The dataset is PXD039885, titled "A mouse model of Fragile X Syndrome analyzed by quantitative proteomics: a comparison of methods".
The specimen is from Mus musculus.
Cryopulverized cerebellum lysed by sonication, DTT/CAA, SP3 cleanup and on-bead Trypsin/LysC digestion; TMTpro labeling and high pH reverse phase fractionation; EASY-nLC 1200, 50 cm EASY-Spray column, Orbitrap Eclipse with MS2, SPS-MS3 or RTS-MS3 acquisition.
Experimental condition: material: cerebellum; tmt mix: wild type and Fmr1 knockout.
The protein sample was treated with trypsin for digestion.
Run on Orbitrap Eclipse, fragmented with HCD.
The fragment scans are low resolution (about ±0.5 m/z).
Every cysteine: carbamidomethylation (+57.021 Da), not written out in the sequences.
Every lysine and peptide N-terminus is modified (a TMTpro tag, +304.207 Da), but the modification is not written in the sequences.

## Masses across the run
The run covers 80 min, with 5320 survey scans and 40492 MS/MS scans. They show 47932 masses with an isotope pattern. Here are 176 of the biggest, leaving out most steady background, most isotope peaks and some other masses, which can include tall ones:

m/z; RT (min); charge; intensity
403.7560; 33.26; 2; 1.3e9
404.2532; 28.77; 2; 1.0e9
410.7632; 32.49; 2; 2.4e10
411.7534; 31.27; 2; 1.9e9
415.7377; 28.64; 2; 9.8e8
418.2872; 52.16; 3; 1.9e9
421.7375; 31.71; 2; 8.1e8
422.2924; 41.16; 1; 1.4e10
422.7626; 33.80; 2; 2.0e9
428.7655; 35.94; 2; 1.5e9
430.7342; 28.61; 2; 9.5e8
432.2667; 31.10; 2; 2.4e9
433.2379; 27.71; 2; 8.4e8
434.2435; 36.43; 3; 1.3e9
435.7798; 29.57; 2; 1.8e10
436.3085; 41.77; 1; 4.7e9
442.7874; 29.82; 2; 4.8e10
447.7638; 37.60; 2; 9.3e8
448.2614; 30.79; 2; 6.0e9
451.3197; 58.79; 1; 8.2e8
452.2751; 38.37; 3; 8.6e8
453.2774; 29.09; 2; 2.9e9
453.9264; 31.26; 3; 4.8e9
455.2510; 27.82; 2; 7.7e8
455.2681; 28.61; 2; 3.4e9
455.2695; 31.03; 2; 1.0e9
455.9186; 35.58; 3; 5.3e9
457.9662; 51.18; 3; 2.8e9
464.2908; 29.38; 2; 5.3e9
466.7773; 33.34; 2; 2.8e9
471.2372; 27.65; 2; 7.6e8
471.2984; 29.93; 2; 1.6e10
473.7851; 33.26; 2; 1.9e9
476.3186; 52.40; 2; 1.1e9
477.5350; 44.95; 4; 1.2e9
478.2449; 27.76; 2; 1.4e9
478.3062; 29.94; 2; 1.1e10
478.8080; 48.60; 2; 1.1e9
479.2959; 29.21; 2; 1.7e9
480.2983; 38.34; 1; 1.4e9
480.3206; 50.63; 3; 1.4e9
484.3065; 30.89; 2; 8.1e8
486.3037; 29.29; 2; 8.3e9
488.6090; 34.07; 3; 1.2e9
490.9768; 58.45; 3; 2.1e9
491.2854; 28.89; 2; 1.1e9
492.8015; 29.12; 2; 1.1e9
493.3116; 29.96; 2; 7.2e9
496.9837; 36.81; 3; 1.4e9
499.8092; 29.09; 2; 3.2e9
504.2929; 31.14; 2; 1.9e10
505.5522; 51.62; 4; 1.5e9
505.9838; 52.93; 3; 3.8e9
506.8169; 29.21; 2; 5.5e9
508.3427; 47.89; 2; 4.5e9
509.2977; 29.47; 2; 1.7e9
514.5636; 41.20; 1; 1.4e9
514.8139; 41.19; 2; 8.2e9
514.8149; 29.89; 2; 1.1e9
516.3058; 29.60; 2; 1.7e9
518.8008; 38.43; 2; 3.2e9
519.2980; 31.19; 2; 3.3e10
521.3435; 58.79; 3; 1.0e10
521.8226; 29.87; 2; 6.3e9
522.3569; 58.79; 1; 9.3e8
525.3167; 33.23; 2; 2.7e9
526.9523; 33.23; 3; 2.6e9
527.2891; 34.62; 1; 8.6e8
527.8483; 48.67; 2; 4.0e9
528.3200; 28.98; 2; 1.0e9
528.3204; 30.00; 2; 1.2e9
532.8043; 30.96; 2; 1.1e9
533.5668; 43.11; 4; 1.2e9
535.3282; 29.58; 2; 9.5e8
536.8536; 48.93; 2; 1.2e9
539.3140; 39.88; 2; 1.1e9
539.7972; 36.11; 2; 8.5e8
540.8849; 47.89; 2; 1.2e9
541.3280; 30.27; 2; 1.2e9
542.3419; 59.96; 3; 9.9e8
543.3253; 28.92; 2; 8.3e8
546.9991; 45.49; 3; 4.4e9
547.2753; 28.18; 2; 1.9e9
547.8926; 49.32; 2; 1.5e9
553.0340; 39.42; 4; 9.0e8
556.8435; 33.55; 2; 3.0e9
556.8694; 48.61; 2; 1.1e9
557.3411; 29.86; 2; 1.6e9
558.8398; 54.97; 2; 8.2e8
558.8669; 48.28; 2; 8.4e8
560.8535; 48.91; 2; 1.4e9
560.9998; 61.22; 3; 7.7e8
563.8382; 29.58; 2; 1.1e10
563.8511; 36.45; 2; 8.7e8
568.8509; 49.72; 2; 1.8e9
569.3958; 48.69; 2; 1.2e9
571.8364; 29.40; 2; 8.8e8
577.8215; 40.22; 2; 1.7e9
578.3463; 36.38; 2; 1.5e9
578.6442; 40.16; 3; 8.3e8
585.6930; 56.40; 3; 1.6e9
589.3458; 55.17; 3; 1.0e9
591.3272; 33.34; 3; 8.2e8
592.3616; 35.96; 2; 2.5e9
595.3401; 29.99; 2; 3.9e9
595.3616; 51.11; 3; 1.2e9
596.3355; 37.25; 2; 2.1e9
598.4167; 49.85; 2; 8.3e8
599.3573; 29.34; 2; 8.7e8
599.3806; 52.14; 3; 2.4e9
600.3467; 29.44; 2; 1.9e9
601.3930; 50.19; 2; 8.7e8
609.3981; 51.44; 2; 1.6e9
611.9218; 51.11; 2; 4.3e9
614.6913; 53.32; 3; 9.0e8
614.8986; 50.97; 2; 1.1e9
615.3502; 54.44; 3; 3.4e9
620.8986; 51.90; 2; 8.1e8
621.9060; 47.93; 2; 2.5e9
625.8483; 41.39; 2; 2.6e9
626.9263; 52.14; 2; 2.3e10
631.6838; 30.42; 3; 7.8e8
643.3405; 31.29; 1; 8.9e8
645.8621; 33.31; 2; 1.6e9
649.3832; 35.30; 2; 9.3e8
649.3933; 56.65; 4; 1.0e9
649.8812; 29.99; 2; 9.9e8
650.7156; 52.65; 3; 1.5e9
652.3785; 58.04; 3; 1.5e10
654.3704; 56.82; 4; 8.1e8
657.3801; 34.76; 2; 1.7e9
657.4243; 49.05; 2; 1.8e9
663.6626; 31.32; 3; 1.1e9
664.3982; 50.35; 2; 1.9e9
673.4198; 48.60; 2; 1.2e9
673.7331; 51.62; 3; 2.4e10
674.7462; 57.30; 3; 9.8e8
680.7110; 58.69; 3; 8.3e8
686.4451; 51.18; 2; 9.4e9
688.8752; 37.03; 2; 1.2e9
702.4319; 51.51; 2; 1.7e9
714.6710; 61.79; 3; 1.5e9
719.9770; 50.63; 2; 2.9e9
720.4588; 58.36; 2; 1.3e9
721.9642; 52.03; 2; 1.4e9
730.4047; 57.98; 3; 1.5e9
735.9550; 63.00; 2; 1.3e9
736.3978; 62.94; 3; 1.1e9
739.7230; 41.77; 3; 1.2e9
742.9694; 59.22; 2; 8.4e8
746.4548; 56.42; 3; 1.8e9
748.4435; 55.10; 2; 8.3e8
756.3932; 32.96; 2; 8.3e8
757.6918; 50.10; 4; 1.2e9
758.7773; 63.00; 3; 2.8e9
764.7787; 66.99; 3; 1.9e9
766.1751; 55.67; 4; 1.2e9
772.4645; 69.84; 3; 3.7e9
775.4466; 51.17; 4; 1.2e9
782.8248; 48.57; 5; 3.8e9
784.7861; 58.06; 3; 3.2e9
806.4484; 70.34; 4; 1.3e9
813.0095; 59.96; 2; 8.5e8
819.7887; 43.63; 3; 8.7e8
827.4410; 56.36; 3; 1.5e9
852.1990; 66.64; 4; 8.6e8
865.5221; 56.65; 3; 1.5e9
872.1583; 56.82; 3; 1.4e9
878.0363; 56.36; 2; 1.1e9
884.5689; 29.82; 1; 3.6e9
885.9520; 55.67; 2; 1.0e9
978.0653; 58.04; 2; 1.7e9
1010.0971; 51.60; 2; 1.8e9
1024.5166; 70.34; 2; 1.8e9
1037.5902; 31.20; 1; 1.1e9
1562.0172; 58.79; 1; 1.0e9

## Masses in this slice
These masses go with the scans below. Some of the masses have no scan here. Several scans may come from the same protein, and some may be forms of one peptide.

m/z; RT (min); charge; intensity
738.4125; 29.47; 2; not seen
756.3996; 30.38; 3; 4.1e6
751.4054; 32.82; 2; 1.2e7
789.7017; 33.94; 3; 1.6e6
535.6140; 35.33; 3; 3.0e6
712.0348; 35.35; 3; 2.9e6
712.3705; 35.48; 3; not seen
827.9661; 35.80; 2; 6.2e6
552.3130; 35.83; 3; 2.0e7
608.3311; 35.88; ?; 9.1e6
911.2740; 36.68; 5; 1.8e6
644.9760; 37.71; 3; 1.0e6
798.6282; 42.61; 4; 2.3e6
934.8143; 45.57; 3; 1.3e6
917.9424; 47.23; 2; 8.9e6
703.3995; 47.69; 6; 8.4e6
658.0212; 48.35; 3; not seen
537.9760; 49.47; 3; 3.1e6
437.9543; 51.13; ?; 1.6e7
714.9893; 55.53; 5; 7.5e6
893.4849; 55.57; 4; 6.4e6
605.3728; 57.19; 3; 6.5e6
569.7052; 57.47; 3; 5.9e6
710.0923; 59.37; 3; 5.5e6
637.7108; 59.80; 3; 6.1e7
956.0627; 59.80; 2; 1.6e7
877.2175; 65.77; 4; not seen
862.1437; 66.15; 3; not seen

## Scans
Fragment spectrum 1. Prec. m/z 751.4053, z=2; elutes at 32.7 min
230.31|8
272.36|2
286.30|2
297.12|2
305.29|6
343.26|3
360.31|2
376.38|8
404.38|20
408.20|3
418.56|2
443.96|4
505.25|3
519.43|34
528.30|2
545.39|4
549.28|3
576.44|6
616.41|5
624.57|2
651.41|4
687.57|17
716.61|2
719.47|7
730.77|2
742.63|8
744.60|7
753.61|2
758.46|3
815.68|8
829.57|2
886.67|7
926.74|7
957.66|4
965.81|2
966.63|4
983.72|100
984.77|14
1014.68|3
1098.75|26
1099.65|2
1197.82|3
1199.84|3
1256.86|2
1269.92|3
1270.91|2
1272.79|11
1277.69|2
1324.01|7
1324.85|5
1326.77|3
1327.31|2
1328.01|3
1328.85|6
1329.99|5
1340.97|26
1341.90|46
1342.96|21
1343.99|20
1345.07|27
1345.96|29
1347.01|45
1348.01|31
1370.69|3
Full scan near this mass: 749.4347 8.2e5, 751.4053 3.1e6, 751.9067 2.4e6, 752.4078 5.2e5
Candidate: VDGPAAAAGQGGAR
How sure: 99%
Protein: Leucine-rich repeat and immunoglobulin-like domain-containing nogo receptor-interacting protein 3 (Lingo3, Q6GQU6)
What each peak is:
286.30 y3-NH3
360.31 y4
376.38 a1
404.38 b1
519.43 b2
545.39 y6
576.44 b3
616.41 y7
687.57 y8
716.61 a5
742.63 parent-H2O^2+
744.60 b5
758.46 y9
815.68 b6
829.57 y10
886.67 b7
926.74 y11
957.66 b8
966.63 y12-NH3
983.72 y12
984.77 y12 M+1
1014.68 b9
1098.75 y13
1099.65 y13 M+1
1199.84 b11
1256.86 b12
1328.01 b13

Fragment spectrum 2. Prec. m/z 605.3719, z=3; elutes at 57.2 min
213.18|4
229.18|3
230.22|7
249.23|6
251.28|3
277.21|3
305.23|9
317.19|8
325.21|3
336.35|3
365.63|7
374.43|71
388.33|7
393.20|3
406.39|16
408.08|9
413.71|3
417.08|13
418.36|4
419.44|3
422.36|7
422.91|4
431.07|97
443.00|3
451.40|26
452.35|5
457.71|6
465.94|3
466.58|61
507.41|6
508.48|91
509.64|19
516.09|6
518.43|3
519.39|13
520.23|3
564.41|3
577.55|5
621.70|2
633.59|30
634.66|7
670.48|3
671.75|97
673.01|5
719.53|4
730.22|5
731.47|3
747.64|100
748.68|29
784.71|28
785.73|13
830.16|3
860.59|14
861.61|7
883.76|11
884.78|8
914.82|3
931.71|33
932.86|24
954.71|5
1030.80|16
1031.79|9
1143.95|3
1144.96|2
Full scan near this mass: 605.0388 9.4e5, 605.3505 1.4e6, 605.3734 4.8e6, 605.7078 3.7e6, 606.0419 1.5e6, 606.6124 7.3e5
Candidate: TLNNLAVLYGK
How sure: 99%
Protein: Kinesin light chain 1 (Klc1, O88447) (or a close relative)
What each peak is:
336.35 y3^2+
374.43 b4^2+
406.39 b1
431.07 b5^2+
451.40 y1
452.35 y1 M+1
466.58 b6^2+
508.48 y2
509.64 y2 M+1
516.09 b7^2+
519.39 b2
520.23 b2 M+1
633.59 b3
634.66 b3 M+1
671.75 y3
747.64 b4
748.68 b4 M+1
784.71 y4
785.73 y4 M+1
860.59 b5
861.61 b5 M+1
883.76 y5
884.78 y5 M+1
931.71 b6
932.86 b6 M+1
954.71 y6
1030.80 b7
1031.79 b7 M+1
1143.95 b8
1144.96 b8 M+1

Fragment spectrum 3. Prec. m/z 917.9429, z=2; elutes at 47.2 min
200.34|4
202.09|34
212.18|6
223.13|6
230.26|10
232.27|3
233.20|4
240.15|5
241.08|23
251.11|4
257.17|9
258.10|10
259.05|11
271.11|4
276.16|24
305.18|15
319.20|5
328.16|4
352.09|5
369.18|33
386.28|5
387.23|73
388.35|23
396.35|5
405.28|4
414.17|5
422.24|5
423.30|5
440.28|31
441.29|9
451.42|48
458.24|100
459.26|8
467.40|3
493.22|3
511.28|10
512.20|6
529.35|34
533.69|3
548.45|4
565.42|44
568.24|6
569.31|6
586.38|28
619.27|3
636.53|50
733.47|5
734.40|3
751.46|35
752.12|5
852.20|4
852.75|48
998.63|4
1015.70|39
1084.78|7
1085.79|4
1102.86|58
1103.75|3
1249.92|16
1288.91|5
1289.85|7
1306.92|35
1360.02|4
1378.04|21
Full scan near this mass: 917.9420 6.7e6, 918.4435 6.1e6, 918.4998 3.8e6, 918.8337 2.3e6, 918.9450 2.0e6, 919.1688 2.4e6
Candidate: no confident match

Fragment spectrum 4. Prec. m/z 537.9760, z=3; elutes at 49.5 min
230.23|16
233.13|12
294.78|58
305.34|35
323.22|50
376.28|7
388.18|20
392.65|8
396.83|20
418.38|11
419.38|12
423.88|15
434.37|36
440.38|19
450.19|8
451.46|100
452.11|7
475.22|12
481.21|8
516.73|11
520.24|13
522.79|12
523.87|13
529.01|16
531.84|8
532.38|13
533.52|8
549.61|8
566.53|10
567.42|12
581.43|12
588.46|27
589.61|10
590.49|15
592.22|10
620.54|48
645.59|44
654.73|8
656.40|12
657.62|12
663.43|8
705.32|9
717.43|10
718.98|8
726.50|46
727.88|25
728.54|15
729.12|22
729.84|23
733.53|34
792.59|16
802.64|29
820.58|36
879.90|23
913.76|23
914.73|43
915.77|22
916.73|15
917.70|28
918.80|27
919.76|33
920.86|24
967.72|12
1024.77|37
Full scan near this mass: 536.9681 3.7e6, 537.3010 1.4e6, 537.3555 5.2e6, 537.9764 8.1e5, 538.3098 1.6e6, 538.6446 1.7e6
Candidate: EWLSFGHK
How sure: 60%
Also possible: EWISFGHK, probability 35%
I/L variants: identical fragment masses.
Protein: Myotubularin-related protein 13 (Sbf2, E9PXF8) (or a close relative)
What each peak is (first sequence):
294.78 y2^2+
396.83 y4^2+
434.37 b1
440.38 y5^2+
451.46 y1
532.38 parent-H2O^3+
588.46 y2
589.61 y2 M+1
620.54 b2
645.59 y3
733.53 b3
792.59 y4
820.58 b4
967.72 b5
1024.77 b6

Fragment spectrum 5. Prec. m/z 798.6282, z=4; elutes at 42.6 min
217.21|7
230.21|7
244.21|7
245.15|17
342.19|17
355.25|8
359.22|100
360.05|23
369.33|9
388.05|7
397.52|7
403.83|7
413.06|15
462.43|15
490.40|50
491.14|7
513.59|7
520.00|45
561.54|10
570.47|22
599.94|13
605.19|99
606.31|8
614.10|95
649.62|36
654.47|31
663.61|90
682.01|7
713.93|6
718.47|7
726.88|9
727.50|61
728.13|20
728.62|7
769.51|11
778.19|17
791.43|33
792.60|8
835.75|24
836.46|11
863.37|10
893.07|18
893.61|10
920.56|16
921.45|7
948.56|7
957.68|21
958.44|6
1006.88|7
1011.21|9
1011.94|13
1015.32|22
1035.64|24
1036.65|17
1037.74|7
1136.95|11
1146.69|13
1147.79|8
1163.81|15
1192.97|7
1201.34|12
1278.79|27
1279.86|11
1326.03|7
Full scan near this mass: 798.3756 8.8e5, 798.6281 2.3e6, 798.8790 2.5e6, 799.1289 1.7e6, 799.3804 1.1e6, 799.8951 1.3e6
Candidate: KSVDTSVQTDDEDQDEWDMPSR
How sure: 99%
Protein: Protein piccolo (Pclo, Q9QYX7)
What each peak is:
244.21 y2-H2O
359.22 y3
360.05 y3 M+1
369.33 b1^2+
413.06 b2^2+
462.43 b3^2+
490.40 y4
520.00 b4^2+
570.47 b5^2+
605.19 y5
606.31 y5 M+1
614.10 b6^2+
663.61 b7^2+
727.50 b8^2+
778.19 b9^2+
791.43 y6
792.60 y6 M+1
835.75 b10^2+
893.07 b11^2+
920.56 y7
921.45 y7 M+1
948.56 b12-H2O^2+
957.68 b12^2+
1015.32 b13^2+
1035.64 y8
1036.65 y8 M+1
1136.95 b15^2+
1163.81 y9
1201.34 b16^2+
1278.79 y10
1279.86 y10 M+1
1326.03 b7

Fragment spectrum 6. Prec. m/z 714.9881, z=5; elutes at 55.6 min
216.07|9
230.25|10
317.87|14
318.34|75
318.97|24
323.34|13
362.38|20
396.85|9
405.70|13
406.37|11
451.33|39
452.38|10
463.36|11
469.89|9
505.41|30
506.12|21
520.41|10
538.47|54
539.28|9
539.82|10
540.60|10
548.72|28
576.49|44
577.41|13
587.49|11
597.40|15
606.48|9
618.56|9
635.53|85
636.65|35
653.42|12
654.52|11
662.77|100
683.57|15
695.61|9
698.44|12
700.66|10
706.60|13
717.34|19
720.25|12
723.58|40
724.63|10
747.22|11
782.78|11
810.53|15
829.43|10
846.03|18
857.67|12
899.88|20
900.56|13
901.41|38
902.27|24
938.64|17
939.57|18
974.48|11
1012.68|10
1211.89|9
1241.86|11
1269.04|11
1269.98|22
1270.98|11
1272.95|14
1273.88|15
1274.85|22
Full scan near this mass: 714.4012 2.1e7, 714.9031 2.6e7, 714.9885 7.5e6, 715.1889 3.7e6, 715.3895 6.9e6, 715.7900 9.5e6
Candidate: ASIFSQASNLISTAGQQAPHPQTGPAAPSK
How sure: 90%
Protein: Protein piccolo (Pclo, Q9QYX7)
What each peak is:
318.34 y3^2+
451.33 y1
452.38 y1 M+1
463.36 b2
520.41 y2-H2O
538.47 y2
539.28 y2 M+1
576.49 b3
577.41 b3 M+1
635.53 y3
636.65 y3 M+1
706.60 y4
723.58 b4
724.63 b4 M+1
810.53 b5
846.03 y14^2+
938.64 b6 or y16^2+
1272.95 y23-H2O^2+

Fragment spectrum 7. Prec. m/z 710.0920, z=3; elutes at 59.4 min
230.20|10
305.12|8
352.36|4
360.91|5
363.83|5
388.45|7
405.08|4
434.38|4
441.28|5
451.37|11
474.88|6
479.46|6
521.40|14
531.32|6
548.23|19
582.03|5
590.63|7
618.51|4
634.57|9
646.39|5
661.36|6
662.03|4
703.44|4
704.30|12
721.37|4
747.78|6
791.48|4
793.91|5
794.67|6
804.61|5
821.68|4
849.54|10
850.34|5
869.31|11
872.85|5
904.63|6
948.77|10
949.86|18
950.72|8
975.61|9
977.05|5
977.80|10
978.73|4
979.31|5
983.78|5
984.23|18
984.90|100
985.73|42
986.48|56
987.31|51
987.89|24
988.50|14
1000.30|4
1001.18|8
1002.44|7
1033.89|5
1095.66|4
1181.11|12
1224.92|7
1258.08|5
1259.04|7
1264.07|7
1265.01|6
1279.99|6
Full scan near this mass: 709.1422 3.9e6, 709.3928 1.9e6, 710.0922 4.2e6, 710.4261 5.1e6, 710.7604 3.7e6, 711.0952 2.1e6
Candidate: SEISQVFEIALKR
How sure: 99%
Protein: Double-stranded RNA-binding protein Staufen homolog 1 (Stau1, Q9Z108)
What each peak is:
521.40 b2
590.63 y2-NH3
634.57 b3
804.61 y11^2+
849.54 b5
869.31 y12^2+
948.77 b6
977.80 b12^2+
1033.89 y6
1095.66 b7
1181.11 y7
1224.92 b8
1279.99 y8

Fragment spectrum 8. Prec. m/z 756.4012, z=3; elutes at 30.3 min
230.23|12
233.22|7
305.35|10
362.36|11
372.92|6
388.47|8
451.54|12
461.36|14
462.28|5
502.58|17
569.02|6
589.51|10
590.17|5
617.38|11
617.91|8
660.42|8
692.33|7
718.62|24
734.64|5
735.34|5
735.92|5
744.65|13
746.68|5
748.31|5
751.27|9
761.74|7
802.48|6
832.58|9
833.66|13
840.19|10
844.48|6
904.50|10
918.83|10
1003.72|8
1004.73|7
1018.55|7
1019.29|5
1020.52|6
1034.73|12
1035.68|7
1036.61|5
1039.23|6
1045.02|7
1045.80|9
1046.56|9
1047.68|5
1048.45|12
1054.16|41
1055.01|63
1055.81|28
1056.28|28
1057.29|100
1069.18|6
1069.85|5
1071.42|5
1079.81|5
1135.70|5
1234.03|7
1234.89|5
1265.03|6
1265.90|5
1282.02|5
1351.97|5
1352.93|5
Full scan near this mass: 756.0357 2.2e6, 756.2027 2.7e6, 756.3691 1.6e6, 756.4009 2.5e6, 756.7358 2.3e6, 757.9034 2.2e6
Candidate: GVQAGN[+0.9840]SDTEGGQPGRK
How sure: 95%
Protein: MKIAA0670 protein (Acin1, Q80TU6)
What each peak is:
362.36 b1
451.54 y1
461.36 b2
462.28 b2 M+1
502.58 y7^2+
589.51 b3
617.38 y9^2+
660.42 b4
718.62 y11^2+
744.65 y4-NH3
761.74 y4
802.48 b14^2+
832.58 b6
840.19 y14^2+
1003.72 y7
1034.73 b8
1035.68 b8 M+1
1135.70 b9

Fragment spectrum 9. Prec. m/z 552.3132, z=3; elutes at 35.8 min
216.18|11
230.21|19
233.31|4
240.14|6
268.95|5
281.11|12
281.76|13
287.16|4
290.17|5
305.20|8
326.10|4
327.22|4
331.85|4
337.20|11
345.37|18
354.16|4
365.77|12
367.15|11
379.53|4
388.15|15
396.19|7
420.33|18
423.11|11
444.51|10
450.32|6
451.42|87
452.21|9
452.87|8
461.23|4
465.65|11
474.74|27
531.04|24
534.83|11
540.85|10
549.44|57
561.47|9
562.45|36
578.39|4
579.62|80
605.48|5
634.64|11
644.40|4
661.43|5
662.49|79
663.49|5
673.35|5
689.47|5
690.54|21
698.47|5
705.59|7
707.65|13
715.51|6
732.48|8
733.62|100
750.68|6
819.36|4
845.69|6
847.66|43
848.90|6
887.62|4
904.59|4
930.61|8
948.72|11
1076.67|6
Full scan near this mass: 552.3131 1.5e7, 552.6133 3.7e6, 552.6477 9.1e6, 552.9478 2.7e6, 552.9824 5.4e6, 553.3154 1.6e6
Candidate: DELANTQQK
How sure: 99%
Protein: Kinesin light chain 1 (Klc1, O88447)
What each peak is:
420.33 b1
451.42 y1
474.74 b6^2+
549.44 b2
561.47 y2-H2O
579.62 y2
634.64 a3
662.49 b3
663.49 b3 M+1
690.54 y3-NH3
707.65 y3
733.62 b4
847.66 b5
948.72 b6
1076.67 b7

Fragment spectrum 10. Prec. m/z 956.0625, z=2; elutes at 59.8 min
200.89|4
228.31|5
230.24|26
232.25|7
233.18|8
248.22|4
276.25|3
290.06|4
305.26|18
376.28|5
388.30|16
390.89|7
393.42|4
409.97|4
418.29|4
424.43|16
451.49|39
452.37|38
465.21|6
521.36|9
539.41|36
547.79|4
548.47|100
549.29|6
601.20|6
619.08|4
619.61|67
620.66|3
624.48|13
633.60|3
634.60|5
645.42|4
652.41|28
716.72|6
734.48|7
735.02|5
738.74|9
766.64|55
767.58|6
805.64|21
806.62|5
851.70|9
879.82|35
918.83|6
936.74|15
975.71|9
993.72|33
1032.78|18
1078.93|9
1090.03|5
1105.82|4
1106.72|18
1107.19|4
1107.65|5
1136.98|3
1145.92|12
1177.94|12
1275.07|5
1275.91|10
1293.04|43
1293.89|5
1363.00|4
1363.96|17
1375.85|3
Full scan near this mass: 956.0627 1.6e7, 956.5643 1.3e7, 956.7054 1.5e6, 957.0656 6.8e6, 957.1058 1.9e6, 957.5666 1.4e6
Candidate: FSLNLGGIADAPK
How sure: 99%
Protein: Protein piccolo (Pclo, Q9QYX7)
What each peak is:
424.43 a1
451.49 y1
521.36 b2-H2O
539.41 b2
548.47 y2
549.29 y2 M+1
619.61 y3
620.66 y3 M+1
624.48 a3
634.60 b3-H2O
652.41 b3
716.72 y4-H2O
734.48 y4
738.74 a4
766.64 b4
767.58 b4 M+1
805.64 y5
806.62 y5 M+1
851.70 a5
879.82 b5
936.74 b6
975.71 y7
993.72 b7
1032.78 y8
1106.72 b8
1145.92 y9
1177.94 b9
1275.07 b10-H2O
1275.91 b10-NH3
1293.04 b10
1293.89 b10 M+1
1363.96 b11

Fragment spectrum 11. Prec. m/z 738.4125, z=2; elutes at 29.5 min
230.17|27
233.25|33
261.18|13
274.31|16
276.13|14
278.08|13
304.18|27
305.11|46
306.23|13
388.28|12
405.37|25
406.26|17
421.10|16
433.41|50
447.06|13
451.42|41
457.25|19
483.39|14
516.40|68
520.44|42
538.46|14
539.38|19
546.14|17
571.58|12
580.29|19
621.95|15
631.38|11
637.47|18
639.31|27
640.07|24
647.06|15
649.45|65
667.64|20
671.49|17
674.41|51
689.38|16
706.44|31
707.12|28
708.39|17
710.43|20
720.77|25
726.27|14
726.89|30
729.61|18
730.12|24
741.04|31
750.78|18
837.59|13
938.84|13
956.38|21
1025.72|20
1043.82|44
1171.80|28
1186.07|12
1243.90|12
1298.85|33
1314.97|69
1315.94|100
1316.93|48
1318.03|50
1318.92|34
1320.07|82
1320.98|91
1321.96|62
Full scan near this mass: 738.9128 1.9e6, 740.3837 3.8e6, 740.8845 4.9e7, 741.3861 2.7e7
Candidate: QSETSTSK
How sure: 99%
Protein: PWWP domain-containing protein 2A (Pwwp2a, Q69Z61)
What each peak is:
405.37 a1
433.41 b1
451.42 y1
520.44 b2
538.46 y2
631.38 b3-H2O
649.45 b3
729.61 parent-H2O^2+
837.59 b5
1025.72 b7
1043.82 y7

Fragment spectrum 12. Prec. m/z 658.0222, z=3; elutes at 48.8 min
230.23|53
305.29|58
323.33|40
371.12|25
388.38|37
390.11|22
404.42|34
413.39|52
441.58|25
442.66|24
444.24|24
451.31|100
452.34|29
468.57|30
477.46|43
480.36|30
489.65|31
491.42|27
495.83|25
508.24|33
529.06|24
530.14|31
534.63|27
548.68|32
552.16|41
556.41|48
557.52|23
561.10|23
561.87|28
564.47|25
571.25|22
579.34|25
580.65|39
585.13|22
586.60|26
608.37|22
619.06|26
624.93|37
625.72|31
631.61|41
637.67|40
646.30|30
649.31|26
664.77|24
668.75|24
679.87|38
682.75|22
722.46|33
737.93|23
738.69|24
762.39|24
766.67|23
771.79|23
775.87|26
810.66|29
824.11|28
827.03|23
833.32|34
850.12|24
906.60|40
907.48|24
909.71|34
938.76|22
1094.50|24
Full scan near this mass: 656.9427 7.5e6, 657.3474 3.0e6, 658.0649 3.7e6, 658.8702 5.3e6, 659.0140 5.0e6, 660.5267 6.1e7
Candidate: none found

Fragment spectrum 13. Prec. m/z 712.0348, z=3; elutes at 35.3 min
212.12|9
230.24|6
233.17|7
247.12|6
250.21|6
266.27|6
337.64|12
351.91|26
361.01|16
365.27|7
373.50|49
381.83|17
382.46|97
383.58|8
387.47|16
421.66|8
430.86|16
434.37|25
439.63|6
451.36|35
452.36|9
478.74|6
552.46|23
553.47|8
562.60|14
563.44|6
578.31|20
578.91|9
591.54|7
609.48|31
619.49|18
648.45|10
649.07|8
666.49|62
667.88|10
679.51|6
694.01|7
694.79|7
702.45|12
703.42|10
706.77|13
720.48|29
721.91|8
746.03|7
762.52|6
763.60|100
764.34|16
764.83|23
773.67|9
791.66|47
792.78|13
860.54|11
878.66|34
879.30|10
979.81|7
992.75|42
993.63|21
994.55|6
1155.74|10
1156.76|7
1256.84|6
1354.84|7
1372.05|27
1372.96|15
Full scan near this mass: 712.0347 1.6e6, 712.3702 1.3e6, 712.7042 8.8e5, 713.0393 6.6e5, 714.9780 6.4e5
Candidate: EQGTASNYTDPGGTK
How sure: 99%
Protein: AF4/FMR2 family member 4 (Aff4, Q9ESC8)
What each peak is:
361.01 b4^2+
382.46 y5^2+
434.37 b1
451.36 y1
452.36 y1 M+1
552.46 y2
553.47 y2 M+1
578.31 b8^2+
609.48 y3
619.49 b3
648.45 y4-H2O
666.49 y4
702.45 b4-H2O
720.48 b4
763.60 y5
791.66 b5
792.78 b5 M+1
860.54 b6-H2O or y6-H2O
878.66 y6
979.81 y7
992.75 b7
993.63 b7 M+1
1155.74 b8
1156.76 b8 M+1
1354.84 b10-NH3

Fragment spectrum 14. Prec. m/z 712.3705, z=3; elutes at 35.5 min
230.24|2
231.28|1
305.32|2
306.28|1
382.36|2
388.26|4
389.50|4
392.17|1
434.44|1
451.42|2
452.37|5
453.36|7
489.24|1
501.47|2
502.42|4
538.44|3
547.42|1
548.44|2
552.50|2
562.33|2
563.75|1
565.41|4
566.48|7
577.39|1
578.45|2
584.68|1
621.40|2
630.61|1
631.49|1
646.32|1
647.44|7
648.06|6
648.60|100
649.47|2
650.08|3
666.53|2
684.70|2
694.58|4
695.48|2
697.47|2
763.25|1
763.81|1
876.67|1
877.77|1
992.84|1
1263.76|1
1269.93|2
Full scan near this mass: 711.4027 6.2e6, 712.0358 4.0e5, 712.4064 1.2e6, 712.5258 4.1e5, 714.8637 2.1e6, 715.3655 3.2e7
Candidate: EQGTASNYTDPGGTK isolated at M+1
How sure: 99%
Protein: AF4/FMR2 family member 4 (Aff4, Q9ESC8)
What each peak is:
305.32 y3^2+
382.36 y5^2+
578.45 b8^2+
648.60 y4-H2O
649.47 y4-H2O M+1

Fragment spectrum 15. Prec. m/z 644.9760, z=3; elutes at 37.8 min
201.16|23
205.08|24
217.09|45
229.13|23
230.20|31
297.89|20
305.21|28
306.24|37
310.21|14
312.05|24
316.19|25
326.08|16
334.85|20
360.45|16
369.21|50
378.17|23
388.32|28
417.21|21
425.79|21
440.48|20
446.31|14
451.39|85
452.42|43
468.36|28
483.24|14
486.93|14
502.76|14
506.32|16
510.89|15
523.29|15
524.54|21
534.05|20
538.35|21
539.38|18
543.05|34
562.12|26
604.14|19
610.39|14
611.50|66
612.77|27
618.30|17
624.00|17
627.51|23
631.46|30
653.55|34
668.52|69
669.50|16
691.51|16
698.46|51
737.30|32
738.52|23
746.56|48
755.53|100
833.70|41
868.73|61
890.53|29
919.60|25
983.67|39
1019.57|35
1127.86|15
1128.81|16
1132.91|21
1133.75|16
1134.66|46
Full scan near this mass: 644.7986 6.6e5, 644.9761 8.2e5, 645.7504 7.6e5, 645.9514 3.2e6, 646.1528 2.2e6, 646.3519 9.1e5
Candidate: YYDSGEDTSCK
How sure: 99%
Protein: Myotubularin-related protein 13 (Sbf2, E9PXF8)
What each peak is:
306.24 y2^2+
440.48 a1
451.39 y1
468.36 b1
611.50 y2
618.30 b8^2+
631.46 b2
698.46 y3
746.56 b3
890.53 b5
1019.57 b6
1134.66 b7

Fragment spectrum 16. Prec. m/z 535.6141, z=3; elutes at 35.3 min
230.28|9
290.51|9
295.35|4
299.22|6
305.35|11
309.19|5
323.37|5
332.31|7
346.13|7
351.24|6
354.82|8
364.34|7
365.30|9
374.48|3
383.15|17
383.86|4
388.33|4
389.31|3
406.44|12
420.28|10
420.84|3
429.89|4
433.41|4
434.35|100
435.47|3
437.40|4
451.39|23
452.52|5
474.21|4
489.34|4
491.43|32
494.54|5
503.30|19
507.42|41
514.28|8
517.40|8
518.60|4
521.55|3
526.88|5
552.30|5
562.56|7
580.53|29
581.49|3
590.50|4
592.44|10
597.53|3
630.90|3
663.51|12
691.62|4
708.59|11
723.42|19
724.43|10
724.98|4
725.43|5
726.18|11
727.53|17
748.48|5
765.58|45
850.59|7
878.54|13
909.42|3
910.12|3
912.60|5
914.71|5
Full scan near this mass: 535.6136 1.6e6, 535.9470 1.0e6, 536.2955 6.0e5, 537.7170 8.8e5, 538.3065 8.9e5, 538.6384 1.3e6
Candidate: DCQGLM[+15.9949]EK
How sure: 99%
Protein: Phosphodiesterase (Pde4b, B1AWC9)
What each peak is:
354.82 b3^2+
383.15 b4^2+
420.28 b1
420.84 y4^2+
434.35 y1-NH3
435.47 y1-NH3 M+1
451.39 y1
452.52 y1 M+1
580.53 y2
581.49 y2 M+1
708.59 b3
727.53 y3
765.58 b4
878.54 b5

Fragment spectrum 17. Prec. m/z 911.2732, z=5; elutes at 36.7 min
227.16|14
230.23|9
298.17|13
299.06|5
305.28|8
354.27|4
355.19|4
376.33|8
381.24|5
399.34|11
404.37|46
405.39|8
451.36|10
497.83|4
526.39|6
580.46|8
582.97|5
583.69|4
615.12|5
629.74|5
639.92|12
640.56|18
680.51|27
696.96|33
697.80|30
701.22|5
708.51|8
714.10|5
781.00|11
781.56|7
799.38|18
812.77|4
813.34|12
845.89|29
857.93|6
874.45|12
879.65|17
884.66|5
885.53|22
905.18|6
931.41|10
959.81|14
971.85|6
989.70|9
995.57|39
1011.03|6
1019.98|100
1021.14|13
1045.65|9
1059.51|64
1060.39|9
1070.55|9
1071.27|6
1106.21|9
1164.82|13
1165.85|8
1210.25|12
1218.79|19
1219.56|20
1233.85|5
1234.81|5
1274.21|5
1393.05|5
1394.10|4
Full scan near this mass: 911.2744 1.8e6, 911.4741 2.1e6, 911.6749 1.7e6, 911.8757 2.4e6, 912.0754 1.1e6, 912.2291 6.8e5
Candidate: VPQESKDPAEGNGAQPEATPGDGDKPEETQEK
How sure: 99%
Protein: Neutral alpha-glucosidase AB (Ganab, Q8BHN3)
What each peak is:
376.33 a1
404.37 b1
451.36 y1
580.46 y2
582.97 y7^2+
629.74 b3
696.96 b7^2+
708.51 y3
799.38 y8^2+
845.89 b10^2+
874.45 b11^2+
931.41 b12^2+
959.81 b13^2+
1019.98 y13^2+
1059.51 b15^2+
1070.55 y14^2+
1164.82 y7
1165.85 y7 M+1
1218.79 y17^2+

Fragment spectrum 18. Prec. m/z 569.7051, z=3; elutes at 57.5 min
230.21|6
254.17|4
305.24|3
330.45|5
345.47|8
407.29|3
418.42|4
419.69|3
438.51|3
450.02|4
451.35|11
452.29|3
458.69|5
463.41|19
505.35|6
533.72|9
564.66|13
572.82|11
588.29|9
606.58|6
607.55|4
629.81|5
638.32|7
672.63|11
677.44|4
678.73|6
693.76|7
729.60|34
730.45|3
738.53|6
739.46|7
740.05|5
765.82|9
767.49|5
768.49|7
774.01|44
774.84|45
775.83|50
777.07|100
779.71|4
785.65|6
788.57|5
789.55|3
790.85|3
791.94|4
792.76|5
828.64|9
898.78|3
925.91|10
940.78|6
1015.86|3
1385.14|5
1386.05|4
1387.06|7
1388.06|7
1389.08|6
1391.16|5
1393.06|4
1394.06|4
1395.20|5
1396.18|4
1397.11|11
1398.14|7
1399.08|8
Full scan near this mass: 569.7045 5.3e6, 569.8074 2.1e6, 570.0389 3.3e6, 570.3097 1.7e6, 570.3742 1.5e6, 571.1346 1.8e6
Candidate: IDRLIVELK
How sure: 98%
Protein: Elongation factor-like GTPase 1 (Efl1, Q8C0D5)
What each peak is:
345.47 b3^2+
418.42 b1
451.35 y1
452.29 y1 M+1
458.69 b5^2+
533.72 b2
564.66 y2
572.82 b7^2+
588.29 y7^2+
672.63 b3-NH3
693.76 y3
792.76 y4

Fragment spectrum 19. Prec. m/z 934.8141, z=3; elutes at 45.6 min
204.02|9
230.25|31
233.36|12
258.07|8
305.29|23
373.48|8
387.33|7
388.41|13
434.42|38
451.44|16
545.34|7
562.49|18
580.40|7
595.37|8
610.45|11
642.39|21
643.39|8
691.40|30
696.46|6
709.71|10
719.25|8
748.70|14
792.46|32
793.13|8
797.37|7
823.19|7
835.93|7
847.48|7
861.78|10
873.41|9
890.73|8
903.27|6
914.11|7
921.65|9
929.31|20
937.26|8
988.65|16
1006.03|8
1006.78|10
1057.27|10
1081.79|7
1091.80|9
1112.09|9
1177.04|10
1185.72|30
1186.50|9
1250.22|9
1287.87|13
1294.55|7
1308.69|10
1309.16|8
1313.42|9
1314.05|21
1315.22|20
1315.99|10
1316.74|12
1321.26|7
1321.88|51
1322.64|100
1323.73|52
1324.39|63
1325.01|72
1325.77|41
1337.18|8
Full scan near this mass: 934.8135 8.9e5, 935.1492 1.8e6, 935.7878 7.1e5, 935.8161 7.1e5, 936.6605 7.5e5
Candidate: EQETPVFTELSRENEEEK
How sure: 99%
Protein: DNA/RNA-binding protein KIN17 (Kin, Q8K339)
What each peak is:
434.42 b1
451.44 y1
545.34 b2-NH3
562.49 b2 or y2-H2O
580.40 y2
691.40 b3
709.71 y3
792.46 b4
861.78 b12^2+
988.65 b6
1006.03 y14^2+
1081.79 y6
1112.09 b16^2+ or y16-H2O^2+
1325.01 y8

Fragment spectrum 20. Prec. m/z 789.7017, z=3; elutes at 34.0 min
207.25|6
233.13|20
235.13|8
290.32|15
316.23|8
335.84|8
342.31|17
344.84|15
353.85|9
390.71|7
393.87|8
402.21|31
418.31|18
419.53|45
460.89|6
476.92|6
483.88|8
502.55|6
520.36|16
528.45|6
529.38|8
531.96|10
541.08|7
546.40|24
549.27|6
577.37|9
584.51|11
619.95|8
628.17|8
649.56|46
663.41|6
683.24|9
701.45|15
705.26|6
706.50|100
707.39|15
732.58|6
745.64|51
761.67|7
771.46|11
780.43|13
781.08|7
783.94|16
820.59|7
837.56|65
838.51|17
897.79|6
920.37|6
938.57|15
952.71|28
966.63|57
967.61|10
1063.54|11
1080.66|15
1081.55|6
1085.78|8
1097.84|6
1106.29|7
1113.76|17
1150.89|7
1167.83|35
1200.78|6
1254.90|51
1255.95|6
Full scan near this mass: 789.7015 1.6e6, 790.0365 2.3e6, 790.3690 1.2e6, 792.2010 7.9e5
Candidate: NTEGPYFSSQDGPHQQDR
How sure: 99%
Protein: A disintegrin and metallopeptidase domain 22 (Adam22, F7AYY9)
What each peak is:
290.32 y2
342.31 y5^2+
353.85 b4^2+
418.31 y3
419.53 b1 or y7^2+
476.92 y8^2+
483.88 b6^2+
502.55 b2-H2O
520.36 b2
528.45 y4-H2O
529.38 y4-NH3
531.96 y9-H2O^2+
541.08 y9^2+
546.40 y4
584.51 y10^2+
628.17 y11^2+
649.56 b3
683.24 y5
701.45 y12^2+
706.50 b4
707.39 b4 M+1
780.43 y6
783.94 parent-H2O^3+
820.59 y7-NH3
837.56 y7
838.51 y7 M+1
938.57 a6
952.71 y8
966.63 b6
967.61 b6 M+1
1080.66 y9
1081.55 y9 M+1
1085.78 a7
1113.76 b7
1167.83 y10
1200.78 b8
1254.90 y11
1255.95 y11 M+1

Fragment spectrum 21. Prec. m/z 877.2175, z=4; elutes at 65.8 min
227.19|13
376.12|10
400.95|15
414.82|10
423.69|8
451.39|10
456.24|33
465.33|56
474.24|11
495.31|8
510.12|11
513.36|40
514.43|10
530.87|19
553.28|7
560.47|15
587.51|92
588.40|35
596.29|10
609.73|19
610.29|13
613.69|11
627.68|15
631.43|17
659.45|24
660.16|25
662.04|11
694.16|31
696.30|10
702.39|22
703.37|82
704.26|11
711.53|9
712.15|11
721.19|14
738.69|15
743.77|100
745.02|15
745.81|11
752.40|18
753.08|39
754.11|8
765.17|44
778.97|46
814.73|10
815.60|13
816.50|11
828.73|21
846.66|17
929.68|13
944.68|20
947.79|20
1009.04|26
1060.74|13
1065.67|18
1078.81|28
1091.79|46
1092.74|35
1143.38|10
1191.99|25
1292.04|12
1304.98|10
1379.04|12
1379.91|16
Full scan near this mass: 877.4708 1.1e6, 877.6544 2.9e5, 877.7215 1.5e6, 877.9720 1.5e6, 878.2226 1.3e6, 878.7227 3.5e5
Candidate: none found

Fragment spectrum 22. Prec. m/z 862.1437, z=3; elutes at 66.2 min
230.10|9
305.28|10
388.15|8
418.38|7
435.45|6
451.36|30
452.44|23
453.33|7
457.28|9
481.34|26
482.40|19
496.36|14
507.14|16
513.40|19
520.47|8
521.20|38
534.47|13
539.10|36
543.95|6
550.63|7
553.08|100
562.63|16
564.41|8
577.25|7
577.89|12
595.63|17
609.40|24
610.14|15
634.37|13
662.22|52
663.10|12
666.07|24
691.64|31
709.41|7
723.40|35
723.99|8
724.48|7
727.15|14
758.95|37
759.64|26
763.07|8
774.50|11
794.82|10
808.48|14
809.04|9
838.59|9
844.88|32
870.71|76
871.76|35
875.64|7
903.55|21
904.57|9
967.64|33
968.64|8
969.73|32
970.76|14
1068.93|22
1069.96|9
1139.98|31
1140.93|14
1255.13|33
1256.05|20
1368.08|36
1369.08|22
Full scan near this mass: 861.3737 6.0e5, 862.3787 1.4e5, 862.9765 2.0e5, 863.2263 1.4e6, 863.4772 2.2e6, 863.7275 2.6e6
Candidate: SGIM[+15.9949]EEHLLDAVVPFLPLQR
How sure: 99%
Protein: Torsin-2A (Tor2a, Q8R1J9)
What each peak is:
513.40 y4
534.47 a3 or y14-H2O^3+
553.08 b7^2+
562.63 b3
666.07 b9^2+
691.64 b4-H2O
709.41 b4
723.40 b10^2+
758.95 b11^2+
808.48 b12^2+
838.59 b5
870.71 y7
871.76 y7 M+1
967.64 b6
968.64 b6 M+1
969.73 y8
970.76 y8 M+1
1068.93 y9 or y18^2+
1139.98 y10
1140.93 y10 M+1
1255.13 y11
1256.05 y11 M+1
1368.08 y12
1369.08 y12 M+1

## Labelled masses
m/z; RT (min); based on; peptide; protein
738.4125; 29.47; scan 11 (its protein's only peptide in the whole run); QSETSTSK; Pwwp2a (rests on one peptide)
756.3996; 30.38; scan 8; GVQAGN[+0.9840]SDTEGGQPGRK; Acin1
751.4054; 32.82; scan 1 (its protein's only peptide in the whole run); VDGPAAAAGQGGAR; Lingo3 (rests on one peptide)
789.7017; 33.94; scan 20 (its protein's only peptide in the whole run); NTEGPYFSSQDGPHQQDR; Adam22 (rests on one peptide)
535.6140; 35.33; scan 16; DCQGLM[+15.9949]EK; Pde4b
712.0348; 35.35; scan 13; EQGTASNYTDPGGTK; Aff4
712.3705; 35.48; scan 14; EQGTASNYTDPGGTK isolated at M+1; Aff4
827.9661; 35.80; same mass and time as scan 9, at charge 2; DELANTQQK; Klc1
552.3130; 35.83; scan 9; DELANTQQK; Klc1
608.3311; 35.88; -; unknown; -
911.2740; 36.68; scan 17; VPQESKDPAEGNGAQPEATPGDGDKPEETQEK; Ganab
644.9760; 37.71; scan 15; YYDSGEDTSCK; Sbf2
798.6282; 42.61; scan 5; KSVDTSVQTDDEDQDEWDMPSR; Pclo
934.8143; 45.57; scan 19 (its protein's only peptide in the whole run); EQETPVFTELSRENEEEK; Kin (rests on one peptide)
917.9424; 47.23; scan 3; unknown; -
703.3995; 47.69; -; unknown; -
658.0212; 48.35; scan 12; unknown; -
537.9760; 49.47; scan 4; EWLSFGHK (I or L uncertain); Sbf2 (or a close relative)
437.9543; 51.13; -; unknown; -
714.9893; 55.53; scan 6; ASIFSQASNLISTAGQQAPHPQTGPAAPSK; Pclo
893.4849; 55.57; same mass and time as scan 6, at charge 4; ASIFSQASNLISTAGQQAPHPQTGPAAPSK; Pclo
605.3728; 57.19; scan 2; TLNNLAVLYGK; Klc1 (or a close relative)
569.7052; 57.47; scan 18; IDRLIVELK; Efl1
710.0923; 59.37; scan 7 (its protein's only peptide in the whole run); SEISQVFEIALKR; Stau1 (rests on one peptide)
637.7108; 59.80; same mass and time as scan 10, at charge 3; FSLNLGGIADAPK; Pclo
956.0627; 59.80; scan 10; FSLNLGGIADAPK; Pclo
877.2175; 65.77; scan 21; unknown; -
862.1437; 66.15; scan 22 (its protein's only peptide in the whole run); SGIM[+15.9949]EEHLLDAVVPFLPLQR; Tor2a (rests on one peptide)

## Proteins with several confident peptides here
- Scans 2 and 9: 2 peptides of Kinesin light chain 1 (Klc1, O88447). These scans cover residues 122-130 and 297-307 of its 541 residues. 1 of the peptides could also come from a close relative.
- Scans 4 and 15: 2 peptides of Myotubularin-related protein 13 (Sbf2, E9PXF8). These scans cover residues 1468-1475 and 1799-1809 of its 1872 residues. 1 of the peptides could also come from a close relative.
- Scans 5, 6 and 10: 3 peptides of Protein piccolo (Pclo, Q9QYX7). These scans cover residues 843-855, 874-903 and 3395-3416 of its 5068 residues.